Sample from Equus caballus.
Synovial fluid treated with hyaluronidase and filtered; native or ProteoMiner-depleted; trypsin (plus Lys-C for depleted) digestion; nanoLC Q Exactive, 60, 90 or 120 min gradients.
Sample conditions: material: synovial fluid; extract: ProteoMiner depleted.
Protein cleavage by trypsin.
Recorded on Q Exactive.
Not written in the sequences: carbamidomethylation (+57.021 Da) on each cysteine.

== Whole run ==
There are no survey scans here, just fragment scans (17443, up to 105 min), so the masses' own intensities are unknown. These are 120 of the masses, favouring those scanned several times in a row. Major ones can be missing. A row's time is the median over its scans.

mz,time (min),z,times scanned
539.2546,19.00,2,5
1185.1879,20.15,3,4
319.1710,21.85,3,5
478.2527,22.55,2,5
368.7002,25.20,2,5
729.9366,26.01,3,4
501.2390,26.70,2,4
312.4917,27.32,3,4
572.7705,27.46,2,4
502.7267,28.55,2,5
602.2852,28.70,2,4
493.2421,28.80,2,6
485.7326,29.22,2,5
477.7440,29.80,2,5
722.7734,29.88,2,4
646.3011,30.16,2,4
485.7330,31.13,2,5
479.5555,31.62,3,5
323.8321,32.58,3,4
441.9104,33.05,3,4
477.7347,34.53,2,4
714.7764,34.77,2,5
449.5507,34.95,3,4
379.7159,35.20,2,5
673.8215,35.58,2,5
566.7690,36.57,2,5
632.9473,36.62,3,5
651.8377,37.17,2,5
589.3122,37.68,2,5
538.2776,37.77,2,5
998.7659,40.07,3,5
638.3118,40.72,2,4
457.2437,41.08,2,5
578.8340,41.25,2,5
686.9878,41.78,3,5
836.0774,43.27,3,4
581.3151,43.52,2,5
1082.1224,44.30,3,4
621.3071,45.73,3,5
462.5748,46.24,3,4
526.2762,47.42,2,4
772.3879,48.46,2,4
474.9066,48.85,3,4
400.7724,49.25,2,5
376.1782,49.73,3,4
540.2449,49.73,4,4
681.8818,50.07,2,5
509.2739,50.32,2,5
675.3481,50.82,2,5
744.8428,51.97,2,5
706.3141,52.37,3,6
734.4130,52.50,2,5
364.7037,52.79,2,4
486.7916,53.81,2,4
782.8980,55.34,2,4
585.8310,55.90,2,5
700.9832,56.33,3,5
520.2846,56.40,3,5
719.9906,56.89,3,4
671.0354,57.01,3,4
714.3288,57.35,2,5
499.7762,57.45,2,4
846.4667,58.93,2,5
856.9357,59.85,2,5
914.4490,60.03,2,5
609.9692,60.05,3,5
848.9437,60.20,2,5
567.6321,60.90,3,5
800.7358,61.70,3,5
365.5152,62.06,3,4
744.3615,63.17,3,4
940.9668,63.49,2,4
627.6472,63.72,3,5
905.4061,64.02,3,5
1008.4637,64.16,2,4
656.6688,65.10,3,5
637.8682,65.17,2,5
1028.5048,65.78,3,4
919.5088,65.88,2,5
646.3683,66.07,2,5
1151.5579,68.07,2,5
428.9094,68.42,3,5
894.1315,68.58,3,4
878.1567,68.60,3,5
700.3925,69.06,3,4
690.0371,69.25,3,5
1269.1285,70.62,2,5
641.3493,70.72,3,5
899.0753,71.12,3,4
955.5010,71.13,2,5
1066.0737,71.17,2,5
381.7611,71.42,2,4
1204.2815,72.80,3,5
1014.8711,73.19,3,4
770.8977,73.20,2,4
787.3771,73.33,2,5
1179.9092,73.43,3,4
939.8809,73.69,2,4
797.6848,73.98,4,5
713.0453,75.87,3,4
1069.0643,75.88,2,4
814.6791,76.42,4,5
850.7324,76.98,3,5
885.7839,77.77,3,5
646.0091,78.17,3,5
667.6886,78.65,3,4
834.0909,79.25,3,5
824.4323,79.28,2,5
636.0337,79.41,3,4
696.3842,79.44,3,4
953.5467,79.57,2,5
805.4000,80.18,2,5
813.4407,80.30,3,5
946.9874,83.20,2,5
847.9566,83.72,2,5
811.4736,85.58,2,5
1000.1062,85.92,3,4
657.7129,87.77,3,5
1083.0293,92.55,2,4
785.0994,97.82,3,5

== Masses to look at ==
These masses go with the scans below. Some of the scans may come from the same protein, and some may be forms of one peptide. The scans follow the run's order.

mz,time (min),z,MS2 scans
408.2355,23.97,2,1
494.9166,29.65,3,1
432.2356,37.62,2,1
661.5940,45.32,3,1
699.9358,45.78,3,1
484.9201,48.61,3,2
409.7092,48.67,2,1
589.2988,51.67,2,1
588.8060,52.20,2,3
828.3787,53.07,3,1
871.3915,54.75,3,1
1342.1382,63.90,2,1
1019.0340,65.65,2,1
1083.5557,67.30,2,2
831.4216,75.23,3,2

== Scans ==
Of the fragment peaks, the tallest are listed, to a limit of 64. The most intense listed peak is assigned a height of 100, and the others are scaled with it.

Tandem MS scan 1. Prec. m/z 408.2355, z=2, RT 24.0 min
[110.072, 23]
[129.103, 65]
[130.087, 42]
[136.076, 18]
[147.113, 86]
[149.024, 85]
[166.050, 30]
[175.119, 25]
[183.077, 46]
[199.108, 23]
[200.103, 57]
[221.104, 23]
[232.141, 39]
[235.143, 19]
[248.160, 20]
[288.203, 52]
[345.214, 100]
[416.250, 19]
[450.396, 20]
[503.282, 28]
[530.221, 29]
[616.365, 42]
Peak identities:
147.113: y1+
248.160: y2+
345.214: y3+
416.250: y4+
503.282: y5+
616.365: y6+
200.103: b2+
129.103: y1-H2O+
130.087: y1-NH3+
183.077: b2-NH3+
199.108: int. PT
Candidate: AQLSAPTK 99%
Protein: Collagen type V alpha 1 chain (COL5A1, A0A5F5PRZ7)

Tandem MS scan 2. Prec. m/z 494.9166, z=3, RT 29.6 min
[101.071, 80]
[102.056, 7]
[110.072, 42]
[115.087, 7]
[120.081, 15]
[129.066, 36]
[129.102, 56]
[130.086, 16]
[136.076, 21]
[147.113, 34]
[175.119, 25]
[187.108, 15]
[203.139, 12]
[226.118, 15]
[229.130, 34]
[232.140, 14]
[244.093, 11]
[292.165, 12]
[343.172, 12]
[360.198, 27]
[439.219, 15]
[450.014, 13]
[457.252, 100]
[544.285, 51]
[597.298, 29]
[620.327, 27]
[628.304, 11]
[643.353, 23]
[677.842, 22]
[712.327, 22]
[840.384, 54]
Peak identities:
175.119: y1+
232.140: y2+
360.198: y3+
457.252: y4+
229.130: y4++
544.285: y5+
643.353: y6+
620.327: y11++
677.842: y12++
129.066: b2+
244.093: b3+
628.304: b6+
840.384: b8+
343.172: y3-NH3+
101.071: a2+
187.108: int. VS
226.118: int. PQ
102.056: imm E
Candidate: GADVREPDVSPQGR 99%
Protein: C-type mannose receptor 2 (MRC2, F6SEM5)

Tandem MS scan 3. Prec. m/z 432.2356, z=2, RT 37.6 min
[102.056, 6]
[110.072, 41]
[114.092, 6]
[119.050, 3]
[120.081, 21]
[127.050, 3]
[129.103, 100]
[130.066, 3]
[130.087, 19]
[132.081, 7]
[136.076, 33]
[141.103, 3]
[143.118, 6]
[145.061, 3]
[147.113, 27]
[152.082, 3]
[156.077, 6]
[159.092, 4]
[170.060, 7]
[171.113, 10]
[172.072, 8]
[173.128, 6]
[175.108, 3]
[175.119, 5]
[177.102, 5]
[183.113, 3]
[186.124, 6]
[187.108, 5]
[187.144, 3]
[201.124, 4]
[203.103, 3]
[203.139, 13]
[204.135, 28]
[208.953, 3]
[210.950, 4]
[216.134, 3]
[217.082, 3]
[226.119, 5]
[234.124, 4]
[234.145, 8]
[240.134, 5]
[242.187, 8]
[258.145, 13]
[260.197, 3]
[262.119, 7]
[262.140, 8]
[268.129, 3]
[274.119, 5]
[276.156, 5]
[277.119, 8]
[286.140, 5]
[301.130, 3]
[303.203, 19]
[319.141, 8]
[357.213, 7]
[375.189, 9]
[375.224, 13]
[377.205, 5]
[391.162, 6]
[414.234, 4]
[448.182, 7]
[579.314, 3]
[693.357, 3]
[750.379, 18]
Peak identities:
147.113: y1+
204.135: y2+
303.203: y3+
579.314: y5+
693.357: y6+
750.379: y7+
171.113: b2+
129.103: y1-H2O+
130.087: y1-NH3+
186.124: y2-H2O+
187.108: y2-NH3+
414.234: y4-H2O+
268.129: b3-NH3+
143.118: a2+
286.140: int. EVG
319.141: int. GNF
391.162: int. NFE
448.182: int. GNFE
102.056: imm E
120.081: imm F
Candidate: IGNFEVGK 99%
Protein: Guanine deaminase (GDA, A0A9L0RZV4)

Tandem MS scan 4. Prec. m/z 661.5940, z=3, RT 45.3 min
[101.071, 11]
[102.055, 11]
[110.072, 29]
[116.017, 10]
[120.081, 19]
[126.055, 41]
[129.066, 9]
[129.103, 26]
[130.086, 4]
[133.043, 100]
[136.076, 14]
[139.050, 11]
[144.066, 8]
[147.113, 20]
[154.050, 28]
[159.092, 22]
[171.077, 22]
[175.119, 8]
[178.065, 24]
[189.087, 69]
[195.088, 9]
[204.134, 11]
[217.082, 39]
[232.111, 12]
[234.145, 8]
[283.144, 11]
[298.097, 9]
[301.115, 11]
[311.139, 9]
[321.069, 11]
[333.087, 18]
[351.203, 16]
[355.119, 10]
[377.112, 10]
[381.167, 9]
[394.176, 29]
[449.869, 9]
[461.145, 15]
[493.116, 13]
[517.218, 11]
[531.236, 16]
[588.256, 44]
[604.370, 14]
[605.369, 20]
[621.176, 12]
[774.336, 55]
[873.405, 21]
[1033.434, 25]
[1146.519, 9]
Peak identities:
147.113: y1+
234.145: y2+
394.176: y3+
531.236: y4+
588.256: y5+
774.336: y6+
873.405: y7+
1033.434: y8+
517.218: y8++
1146.519: y9+
217.082: b2+
377.112: b3+
129.103: y1-H2O+
130.086: y1-NH3+
189.087: a2+
195.088: int. GH
298.097: int. HC
301.115: int. GDQ
321.069: int. CC
333.087: int. CGD
355.119: int. GHC
381.167: int. WGH
461.145: int. CGDQ
493.116: int. CCGD
101.071: imm Q
102.055: imm E
110.072: imm H
133.043: imm C(cam)
159.092: imm W
Candidate: SECCGDQLCVWGHCSK 99%
Protein: Dickkopf-related protein 3 (DKK3, F6WE78)

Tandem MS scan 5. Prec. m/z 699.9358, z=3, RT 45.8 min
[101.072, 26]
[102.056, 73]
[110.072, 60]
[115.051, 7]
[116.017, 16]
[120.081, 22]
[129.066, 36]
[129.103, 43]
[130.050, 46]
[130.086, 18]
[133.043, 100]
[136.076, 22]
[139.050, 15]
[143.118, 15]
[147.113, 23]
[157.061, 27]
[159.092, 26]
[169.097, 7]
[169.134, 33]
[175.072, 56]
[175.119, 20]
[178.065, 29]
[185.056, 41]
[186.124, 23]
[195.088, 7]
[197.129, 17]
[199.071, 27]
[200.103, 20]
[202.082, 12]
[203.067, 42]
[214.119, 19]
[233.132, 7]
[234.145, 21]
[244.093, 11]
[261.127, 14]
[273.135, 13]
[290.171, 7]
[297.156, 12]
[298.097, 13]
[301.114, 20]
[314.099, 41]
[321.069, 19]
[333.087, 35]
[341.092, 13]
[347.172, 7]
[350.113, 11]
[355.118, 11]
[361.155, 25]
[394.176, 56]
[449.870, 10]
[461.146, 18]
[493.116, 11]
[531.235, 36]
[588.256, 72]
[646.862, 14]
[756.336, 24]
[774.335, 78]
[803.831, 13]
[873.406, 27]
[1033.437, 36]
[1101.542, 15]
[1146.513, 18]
Against scan 4, this peptide measures about 115.03 Da heavier. Shared peaks include scan 4's y2+, y3+, y4+, y5+, y6+, y7+, y8+ and y9+.
Peak identities:
147.113: y1+
234.145: y2+
394.176: y3+
531.235: y4+
588.256: y5+
774.335: y6+
873.406: y7+
1033.437: y8+
1146.513: y9+
803.831: y13++
203.067: b2+
129.103: y1-H2O+
130.086: y1-NH3+
185.056: b2-H2O+
314.099: b3-H2O+
175.072: a2+
195.088: int. GH
244.093: int. DQ
298.097: int. HC
301.114: int. GDQ
321.069: int. CC
333.087: int. CGD
355.118: int. GHC
461.146: int. CGDQ
493.116: int. CCGD
101.072: imm Q
102.056: imm E
110.072: imm H
133.043: imm C(cam)
159.092: imm W
Candidate: DSECCGDQLCVWGHCSK 99%
Protein: Dickkopf-related protein 3 (DKK3, F6WE78)

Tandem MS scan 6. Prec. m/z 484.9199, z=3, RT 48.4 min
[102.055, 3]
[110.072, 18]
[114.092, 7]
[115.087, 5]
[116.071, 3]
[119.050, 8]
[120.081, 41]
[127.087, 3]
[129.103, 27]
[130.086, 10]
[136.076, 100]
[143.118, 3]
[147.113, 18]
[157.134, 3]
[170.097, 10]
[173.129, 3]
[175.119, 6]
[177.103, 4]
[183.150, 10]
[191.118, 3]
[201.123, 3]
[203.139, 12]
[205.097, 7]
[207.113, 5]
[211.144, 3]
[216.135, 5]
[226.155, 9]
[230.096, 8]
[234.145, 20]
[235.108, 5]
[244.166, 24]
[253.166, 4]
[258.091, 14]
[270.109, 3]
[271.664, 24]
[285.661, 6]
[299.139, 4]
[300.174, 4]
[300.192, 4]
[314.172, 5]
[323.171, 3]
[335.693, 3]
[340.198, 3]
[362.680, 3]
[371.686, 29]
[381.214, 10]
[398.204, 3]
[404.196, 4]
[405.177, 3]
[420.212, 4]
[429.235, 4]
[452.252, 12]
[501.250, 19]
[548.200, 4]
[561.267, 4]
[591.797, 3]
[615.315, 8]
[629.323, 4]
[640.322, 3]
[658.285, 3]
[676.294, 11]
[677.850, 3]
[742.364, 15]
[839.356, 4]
Peak identities:
147.113: y1+
244.166: y2+
404.196: y3+
501.250: y4+
285.661: b4++
314.172: b5++
742.364: b6+
371.686: b6++
420.212: b7++
129.103: y1-H2O+
130.086: y1-NH3+
226.155: y2-H2O+
253.166: b2-NH3+
127.087: b2-NH3++
362.680: b6-H2O++
183.150: int. PI-CO
211.144: int. PI
230.096: int. PC-CO
258.091: int. PC
270.109: int. GDP
110.072: imm H
136.076: imm Y
Candidate: LRYHGDPIPCPK 99%
Protein: Complement C1s subcomponent (C1S, A0A9L0SXE9)

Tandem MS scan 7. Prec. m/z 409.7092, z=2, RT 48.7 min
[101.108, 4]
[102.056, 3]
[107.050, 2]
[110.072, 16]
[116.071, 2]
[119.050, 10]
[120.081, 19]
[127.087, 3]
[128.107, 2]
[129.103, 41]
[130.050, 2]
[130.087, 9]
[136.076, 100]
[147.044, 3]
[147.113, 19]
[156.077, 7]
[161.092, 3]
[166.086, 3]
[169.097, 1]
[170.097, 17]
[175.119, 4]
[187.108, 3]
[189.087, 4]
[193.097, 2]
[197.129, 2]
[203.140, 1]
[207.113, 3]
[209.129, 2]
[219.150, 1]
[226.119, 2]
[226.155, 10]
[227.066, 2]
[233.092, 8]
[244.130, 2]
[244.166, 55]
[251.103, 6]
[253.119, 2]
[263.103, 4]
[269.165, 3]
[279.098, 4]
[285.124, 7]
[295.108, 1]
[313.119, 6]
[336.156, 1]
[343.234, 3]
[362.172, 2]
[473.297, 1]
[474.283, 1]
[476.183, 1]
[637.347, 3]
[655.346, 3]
Peak identities:
116.071: y1+
244.166: y2+
343.234: y3+
233.092: b2+
476.183: b5+
226.155: y2-H2O+
101.108: imm K
Candidate: TMGDAVKP 95%
Protein: RNA uridylyltransferase (TUT7, A0A3Q2GWX2)

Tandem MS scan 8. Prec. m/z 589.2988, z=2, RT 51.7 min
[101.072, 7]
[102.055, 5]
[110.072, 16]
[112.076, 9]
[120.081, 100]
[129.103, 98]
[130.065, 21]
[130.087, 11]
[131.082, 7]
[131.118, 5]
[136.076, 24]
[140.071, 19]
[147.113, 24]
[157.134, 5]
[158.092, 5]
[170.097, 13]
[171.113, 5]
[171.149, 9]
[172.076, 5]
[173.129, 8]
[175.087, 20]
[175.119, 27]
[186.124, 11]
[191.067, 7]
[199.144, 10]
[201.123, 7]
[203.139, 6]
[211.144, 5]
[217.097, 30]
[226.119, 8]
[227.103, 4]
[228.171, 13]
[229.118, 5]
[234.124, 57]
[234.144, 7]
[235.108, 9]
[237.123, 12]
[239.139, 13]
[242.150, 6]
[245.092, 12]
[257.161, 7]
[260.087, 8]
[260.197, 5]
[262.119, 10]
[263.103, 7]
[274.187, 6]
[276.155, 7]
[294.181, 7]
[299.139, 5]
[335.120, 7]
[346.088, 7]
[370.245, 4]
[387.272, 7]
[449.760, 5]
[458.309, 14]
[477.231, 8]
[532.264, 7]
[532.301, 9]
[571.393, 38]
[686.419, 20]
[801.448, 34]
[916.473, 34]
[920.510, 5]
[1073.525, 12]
Peak identities:
175.119: y1+
274.187: y2+
387.272: y3+
458.309: y4+
571.393: y5+
686.419: y6+
801.448: y7+
916.473: y8+
262.119: b2+
158.092: y1-NH3+
257.161: y2-NH3+
370.245: y3-NH3+
245.092: b2-NH3+
234.124: a2+
201.123: int. DI-CO
229.118: int. DI
235.108: int. FD-CO
263.103: int. FD
346.088: int. DN(deam)D
120.081: imm F
Candidate: NFDN(deam)DIALVR 99%
Protein: Complement C1s subcomponent (C1S, A0A9L0SXE9)

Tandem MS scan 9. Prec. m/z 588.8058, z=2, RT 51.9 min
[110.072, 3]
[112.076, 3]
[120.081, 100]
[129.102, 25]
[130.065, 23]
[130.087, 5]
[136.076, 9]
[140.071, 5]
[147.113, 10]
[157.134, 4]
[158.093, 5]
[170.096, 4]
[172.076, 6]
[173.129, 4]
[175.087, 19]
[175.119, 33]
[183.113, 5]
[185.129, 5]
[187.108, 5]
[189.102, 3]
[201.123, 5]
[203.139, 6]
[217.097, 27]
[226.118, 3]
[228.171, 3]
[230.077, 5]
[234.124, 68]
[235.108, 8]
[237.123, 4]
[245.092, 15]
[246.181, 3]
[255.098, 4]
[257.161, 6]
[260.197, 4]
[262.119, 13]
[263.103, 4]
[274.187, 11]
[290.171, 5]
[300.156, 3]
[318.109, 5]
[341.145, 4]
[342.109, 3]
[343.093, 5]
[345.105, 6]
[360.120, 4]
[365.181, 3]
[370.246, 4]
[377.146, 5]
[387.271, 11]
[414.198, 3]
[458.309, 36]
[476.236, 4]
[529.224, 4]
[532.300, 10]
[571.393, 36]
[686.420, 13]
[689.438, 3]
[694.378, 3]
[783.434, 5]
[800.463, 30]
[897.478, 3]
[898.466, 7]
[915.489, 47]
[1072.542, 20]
Against scan 8, this peptide measures about 0.99 Da lighter. The peaks in common include that scan's b2+, y1+, y2+, y3+, y4+, y5+ and y6+. Shifted by that mass: that scan's y7+ to 800.463, y8+ to 915.489.
Peak identities:
175.119: y1+
274.187: y2+
387.271: y3+
458.309: y4+
571.393: y5+
686.420: y6+
800.463: y7+
915.489: y8+
262.119: b2+
377.146: b3+
158.093: y1-NH3+
257.161: y2-NH3+
370.246: y3-NH3+
783.434: y7-NH3+
897.478: y8-H2O+
898.466: y8-NH3+
245.092: b2-NH3+
360.120: b3-NH3+
234.124: a2+
157.134: int. IA-CO
185.129: int. IA
230.077: int. DN
235.108: int. FD-CO
263.103: int. FD
300.156: int. DIA
345.105: int. DND
414.198: int. NDIA
120.081: imm F
Candidate: NFDNDIALVR 99%
Protein: Complement C1s subcomponent (C1S, A0A9L0SXE9)

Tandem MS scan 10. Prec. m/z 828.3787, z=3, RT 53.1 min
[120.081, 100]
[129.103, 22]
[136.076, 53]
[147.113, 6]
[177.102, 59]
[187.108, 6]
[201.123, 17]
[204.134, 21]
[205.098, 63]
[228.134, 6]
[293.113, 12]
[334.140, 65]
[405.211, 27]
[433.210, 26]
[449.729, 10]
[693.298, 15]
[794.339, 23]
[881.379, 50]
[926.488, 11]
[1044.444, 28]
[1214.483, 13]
Peak identities:
147.113: y1+
204.134: y2+
405.211: y4+
693.298: y6+
881.379: y8+
1044.444: y9+
205.098: b2+
334.140: b3+
433.210: b4+
129.103: y1-H2O+
187.108: y2-NH3+
177.102: a2+
228.134: int. VQ
120.081: imm F
136.076: imm Y
Candidate: GFEVVQGSVSSTNFYSTCQSNGK 90%
Protein: Complement C1s subcomponent (C1S, A0A9L0SXE9)

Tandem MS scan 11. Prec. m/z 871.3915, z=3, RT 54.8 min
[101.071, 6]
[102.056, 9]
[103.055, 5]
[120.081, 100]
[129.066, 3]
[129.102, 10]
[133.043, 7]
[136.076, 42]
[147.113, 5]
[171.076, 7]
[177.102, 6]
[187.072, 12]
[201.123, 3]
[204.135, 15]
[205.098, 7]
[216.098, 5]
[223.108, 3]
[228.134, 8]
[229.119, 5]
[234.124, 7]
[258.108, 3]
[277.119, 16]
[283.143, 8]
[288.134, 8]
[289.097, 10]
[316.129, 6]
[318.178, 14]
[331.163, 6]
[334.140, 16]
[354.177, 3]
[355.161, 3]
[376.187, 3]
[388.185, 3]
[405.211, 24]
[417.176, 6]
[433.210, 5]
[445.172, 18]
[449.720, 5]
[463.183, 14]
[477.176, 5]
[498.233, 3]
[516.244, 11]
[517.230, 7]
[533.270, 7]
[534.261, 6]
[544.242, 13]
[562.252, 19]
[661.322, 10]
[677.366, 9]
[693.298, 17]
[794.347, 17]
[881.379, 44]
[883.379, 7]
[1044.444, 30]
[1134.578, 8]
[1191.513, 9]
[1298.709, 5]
Compared with scan 10, this peptide measures about 129.04 Da heavier. Shared peaks include that scan's y1+, y2+, y4+, y6+, y8+ and y9+. Shifted by that mass: scan 10's b2+ to 334.140 (b3+ here), b3+ to 463.183 (b4+ here), b4+ to 562.252 (b5+ here).
Peak identities:
147.113: y1+
204.135: y2+
318.178: y3+
405.211: y4+
533.270: y5+
693.298: y6+
794.347: y7+
881.379: y8+
1044.444: y9+
1191.513: y10+
187.072: b2+
334.140: b3+
463.183: b4+
562.252: b5+
661.322: b6+
129.102: y1-H2O+
388.185: y4-NH3+
516.244: y5-NH3+
316.129: b3-H2O+
445.172: b4-H2O+
544.242: b5-H2O+
102.056: a1+
177.102: int. GF-CO
201.123: int. EV-CO
205.098: int. GF
216.098: int. TN
228.134: int. VQ
229.119: int. EV
277.119: int. FE
289.097: int. CQ
331.163: int. GSVS
376.187: int. FEV
433.210: int. GFEV
477.176: int. STCQ
101.071: imm Q
120.081: imm F
133.043: imm C(cam)
136.076: imm Y
Candidate: EGFEVVQGSVSSTNFYSTCQSNGK 99%
Protein: Complement C1s subcomponent (C1S, A0A9L0SXE9)

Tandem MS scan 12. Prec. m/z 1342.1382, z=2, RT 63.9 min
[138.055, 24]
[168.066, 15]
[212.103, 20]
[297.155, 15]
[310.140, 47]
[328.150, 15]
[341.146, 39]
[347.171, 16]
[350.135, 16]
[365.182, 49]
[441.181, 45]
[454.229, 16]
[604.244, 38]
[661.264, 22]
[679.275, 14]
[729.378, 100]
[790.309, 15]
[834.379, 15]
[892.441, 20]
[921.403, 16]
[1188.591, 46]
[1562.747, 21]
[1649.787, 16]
Peak identities:
729.378: y6+
892.441: y7+
1188.591: y10+
1562.747: y13+
1649.787: y14+
328.150: b3+
679.275: b6+
921.403: b8+
310.140: b3-H2O+
441.181: b4-H2O+
604.244: b5-H2O+
661.264: b6-H2O+
790.309: b7-H2O+
212.103: int. PN
297.155: int. PQA
341.146: int. PNE
350.135: int. YGE
454.229: int. PNEI
Candidate: EPTMYGEILSPNYPQAYPNEIEK 90%
Protein: Complement C1s subcomponent (C1S, A0A9L0SXE9)

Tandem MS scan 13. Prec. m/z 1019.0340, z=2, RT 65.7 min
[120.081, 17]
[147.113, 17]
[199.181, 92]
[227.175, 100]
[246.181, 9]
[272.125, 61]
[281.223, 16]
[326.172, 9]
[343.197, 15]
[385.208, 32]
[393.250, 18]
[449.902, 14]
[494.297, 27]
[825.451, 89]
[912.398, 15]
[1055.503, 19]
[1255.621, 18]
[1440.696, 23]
Peak identities:
147.113: y1+
246.181: y2+
393.250: y3+
494.297: y4+
825.451: y7+
1055.503: y9+
1255.621: y11+
1440.696: y13+
227.175: b2+
199.181: a2+
272.125: int. VGD
385.208: int. LVGD
120.081: imm F
Candidate: ILVGDVGQTVDDPYATFVK 99%
Protein: Cofilin 1 (CFL1, F7DXG8)

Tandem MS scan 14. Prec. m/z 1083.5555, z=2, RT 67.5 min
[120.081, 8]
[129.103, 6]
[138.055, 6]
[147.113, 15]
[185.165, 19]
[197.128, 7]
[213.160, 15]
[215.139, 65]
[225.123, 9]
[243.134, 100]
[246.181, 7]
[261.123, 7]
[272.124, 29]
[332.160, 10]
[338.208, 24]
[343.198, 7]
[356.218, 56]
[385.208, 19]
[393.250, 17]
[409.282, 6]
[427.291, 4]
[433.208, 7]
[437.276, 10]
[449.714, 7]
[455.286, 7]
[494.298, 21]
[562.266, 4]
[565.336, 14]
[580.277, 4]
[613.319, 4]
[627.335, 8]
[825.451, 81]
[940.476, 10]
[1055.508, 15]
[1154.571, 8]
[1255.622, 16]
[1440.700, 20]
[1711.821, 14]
Against scan 13, this peptide measures about 129.04 Da heavier. Shared peaks include scan 13's y1+, y2+, y3+, y4+, y7+, y9+, y11+ and y13+. Moved by the same mass: that scan's b2+ to 356.218 (b3+ here).
Peak identities:
147.113: y1+
246.181: y2+
393.250: y3+
494.298: y4+
565.336: y5+
825.451: y7+
940.476: y8+
1055.508: y9+
1154.571: y10+
1255.622: y11+
1440.700: y13+
1711.821: y16+
243.134: b2+
356.218: b3+
455.286: b4+
627.335: b6+
129.103: y1-H2O+
225.123: b2-H2O+
338.208: b3-H2O+
437.276: b4-H2O+
215.139: a2+
427.291: a4+
185.165: int. LV-CO
213.160: int. LV
261.123: int. PY
272.124: int. VGD
332.160: int. PYA
385.208: int. LVGD
433.208: int. PYAT
580.277: int. PYATF
120.081: imm F
Candidate: EILVGDVGQTVDDPYATFVK 99%
Protein: Cofilin 1 (CFL1, F7DXG8)

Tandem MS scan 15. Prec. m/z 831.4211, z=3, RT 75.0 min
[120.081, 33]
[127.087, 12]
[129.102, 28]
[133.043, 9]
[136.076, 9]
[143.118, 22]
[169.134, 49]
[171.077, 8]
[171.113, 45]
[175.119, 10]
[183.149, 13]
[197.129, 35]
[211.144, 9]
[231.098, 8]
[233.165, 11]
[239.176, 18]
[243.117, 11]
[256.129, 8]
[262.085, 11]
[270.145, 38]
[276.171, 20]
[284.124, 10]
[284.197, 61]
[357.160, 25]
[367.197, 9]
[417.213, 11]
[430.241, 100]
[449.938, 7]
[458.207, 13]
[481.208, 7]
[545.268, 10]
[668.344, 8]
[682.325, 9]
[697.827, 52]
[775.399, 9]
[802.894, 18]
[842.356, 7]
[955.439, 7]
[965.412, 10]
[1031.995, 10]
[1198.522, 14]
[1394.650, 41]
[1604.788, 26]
Peak identities:
175.119: y1+
430.241: y4+
545.268: y5+
682.325: y6+
842.356: y7+
955.439: y8+
1198.522: y11+
1394.650: y13+
697.827: y13++
1604.788: y15+
802.894: y15++
171.113: b2+
284.197: b3+
143.118: a2+
169.134: int. PV-CO
183.149: int. PL-CO
197.129: int. PV
211.144: int. PL
256.129: int. PAS
262.085: int. CT
284.124: int. DPA
357.160: int. PVC
458.207: int. PVCT
668.344: int. PVCTPL
120.081: imm F
133.043: imm C(cam)
Candidate: GLLFPVCTPLPVGGELCHDPASR 99%
Protein: Dickkopf-related protein 3 (DKK3, F6WE78)

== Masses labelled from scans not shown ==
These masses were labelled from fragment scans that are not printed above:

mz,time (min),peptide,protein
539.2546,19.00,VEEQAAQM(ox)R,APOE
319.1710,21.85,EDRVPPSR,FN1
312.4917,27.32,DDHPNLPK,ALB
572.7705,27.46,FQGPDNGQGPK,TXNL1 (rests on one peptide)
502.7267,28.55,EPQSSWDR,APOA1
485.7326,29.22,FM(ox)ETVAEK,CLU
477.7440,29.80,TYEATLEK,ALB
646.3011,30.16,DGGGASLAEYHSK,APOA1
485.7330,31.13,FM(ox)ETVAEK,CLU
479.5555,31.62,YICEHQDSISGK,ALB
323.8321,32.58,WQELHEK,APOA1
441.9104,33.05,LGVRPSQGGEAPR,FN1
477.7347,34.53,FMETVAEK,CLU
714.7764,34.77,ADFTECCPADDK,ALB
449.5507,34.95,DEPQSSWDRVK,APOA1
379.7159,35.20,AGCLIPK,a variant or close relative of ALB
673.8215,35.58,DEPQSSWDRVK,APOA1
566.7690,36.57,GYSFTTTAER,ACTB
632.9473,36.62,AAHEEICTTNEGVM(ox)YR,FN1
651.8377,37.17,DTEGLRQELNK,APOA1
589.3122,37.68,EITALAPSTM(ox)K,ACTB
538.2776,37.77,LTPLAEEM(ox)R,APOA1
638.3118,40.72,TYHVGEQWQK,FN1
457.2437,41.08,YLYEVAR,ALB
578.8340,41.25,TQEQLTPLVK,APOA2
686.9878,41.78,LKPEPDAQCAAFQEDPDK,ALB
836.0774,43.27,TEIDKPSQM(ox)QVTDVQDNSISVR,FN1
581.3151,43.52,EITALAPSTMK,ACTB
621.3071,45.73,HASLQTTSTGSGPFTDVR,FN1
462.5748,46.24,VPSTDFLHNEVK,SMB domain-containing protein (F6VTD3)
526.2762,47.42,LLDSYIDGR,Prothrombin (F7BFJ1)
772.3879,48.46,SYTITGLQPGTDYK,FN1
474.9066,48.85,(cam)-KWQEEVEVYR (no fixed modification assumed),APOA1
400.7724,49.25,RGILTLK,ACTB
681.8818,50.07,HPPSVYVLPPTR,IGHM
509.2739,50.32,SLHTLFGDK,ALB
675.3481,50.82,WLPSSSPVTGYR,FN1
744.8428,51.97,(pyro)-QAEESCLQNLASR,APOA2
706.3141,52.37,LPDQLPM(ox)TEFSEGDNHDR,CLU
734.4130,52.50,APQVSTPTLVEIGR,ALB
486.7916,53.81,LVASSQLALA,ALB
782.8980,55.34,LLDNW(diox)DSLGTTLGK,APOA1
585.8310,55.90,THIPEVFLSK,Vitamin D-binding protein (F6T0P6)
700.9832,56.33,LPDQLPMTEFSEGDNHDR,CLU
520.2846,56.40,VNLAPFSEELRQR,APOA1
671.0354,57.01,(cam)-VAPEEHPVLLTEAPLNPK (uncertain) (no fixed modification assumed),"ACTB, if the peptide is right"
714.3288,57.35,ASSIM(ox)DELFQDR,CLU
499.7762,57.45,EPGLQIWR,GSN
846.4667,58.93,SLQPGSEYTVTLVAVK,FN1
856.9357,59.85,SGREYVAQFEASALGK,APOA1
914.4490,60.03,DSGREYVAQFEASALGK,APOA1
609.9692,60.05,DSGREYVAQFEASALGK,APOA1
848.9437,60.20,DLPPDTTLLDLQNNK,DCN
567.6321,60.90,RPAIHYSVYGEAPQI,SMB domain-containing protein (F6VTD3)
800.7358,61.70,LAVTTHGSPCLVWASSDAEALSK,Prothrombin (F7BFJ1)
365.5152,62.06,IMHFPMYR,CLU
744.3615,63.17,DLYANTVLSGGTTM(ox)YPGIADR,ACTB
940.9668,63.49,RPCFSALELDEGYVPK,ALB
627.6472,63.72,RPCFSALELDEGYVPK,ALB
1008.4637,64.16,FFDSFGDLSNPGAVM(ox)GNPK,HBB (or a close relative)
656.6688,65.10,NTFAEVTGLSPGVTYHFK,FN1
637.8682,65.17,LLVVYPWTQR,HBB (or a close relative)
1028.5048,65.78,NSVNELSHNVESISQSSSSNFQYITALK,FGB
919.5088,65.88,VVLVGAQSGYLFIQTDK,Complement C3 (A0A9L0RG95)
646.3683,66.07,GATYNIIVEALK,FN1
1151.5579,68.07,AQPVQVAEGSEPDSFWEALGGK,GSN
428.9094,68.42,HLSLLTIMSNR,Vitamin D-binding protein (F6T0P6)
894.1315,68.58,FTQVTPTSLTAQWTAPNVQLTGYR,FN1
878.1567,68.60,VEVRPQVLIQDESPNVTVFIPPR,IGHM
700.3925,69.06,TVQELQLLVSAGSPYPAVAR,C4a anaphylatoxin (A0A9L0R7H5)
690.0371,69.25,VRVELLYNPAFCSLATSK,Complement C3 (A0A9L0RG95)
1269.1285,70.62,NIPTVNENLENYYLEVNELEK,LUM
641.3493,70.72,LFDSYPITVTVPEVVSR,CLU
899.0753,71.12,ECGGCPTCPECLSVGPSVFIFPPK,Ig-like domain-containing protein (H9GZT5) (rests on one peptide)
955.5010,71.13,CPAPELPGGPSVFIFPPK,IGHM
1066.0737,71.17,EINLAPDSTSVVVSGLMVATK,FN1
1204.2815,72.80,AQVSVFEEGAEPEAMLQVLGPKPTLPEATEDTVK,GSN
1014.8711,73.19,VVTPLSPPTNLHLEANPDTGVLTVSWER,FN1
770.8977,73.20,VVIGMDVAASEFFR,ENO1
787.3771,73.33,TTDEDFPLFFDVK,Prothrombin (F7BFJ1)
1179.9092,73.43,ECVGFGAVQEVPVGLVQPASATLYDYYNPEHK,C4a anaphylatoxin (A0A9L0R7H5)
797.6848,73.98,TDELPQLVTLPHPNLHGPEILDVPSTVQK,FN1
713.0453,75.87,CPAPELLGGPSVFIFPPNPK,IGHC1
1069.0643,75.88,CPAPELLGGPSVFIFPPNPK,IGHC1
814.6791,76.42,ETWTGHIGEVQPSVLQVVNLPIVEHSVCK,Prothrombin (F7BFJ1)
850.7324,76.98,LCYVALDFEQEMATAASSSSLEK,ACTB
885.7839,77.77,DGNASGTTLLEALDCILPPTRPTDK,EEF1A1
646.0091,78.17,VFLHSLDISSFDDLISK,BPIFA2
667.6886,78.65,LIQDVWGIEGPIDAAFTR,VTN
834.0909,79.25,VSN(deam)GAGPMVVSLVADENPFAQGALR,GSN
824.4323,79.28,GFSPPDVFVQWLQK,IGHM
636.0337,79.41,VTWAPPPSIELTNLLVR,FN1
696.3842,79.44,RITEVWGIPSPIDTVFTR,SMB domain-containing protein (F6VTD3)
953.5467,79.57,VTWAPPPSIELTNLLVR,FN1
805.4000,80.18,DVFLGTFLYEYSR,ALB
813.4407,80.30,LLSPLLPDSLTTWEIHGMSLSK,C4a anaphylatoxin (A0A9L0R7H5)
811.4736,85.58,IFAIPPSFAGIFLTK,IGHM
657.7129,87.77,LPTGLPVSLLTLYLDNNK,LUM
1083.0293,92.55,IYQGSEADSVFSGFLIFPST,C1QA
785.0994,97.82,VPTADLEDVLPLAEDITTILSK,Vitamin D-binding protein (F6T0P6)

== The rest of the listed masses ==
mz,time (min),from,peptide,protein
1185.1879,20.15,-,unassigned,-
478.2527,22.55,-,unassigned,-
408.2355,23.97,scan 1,AQLSAPTK,COL5A1
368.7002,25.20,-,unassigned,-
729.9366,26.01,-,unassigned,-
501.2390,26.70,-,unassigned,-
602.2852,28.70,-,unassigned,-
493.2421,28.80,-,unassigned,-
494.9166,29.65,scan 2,GADVREPDVSPQGR,MRC2
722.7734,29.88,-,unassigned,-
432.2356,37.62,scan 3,IGNFEVGK,GDA
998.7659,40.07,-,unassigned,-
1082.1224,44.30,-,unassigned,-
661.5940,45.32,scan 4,SECCGDQLCVWGHCSK,DKK3
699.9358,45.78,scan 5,DSECCGDQLCVWGHCSK,DKK3
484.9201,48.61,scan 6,LRYHGDPIPCPK,C1S
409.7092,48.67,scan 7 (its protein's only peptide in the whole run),TMGDAVKP,TUT7 (rests on one peptide)
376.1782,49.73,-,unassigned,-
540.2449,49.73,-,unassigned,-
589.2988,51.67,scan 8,NFDN(deam)DIALVR,C1S
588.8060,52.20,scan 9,NFDNDIALVR,C1S
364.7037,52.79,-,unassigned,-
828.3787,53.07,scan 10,GFEVVQGSVSSTNFYSTCQSNGK,C1S
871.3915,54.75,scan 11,EGFEVVQGSVSSTNFYSTCQSNGK,C1S
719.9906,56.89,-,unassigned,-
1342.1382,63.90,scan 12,EPTMYGEILSPNYPQAYPNEIEK,C1S
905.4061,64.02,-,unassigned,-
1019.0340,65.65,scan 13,ILVGDVGQTVDDPYATFVK,CFL1
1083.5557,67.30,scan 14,EILVGDVGQTVDDPYATFVK,CFL1
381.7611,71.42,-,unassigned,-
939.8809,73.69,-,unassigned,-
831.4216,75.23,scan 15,GLLFPVCTPLPVGGELCHDPASR,DKK3
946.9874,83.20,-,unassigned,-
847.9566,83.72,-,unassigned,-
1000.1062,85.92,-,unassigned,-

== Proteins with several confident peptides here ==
- Scans 4, 5 and 15: 3 peptides of Dickkopf-related protein 3 (DKK3, F6WE78). These scans cover residues 299-315 and 343-365 of its 467 residues.
- Scans 6, 8, 9, 10, 11 and 12: 5 peptides of Complement C1s subcomponent (C1S, A0A9L0SXE9). These scans cover residues 37-59, 306-317, 344-367 and 546-555 of its 710 residues.
- Scans 13 and 14: 2 peptides of Cofilin 1 (CFL1, F7DXG8). These scans cover residues 84-103 of its 196 residues.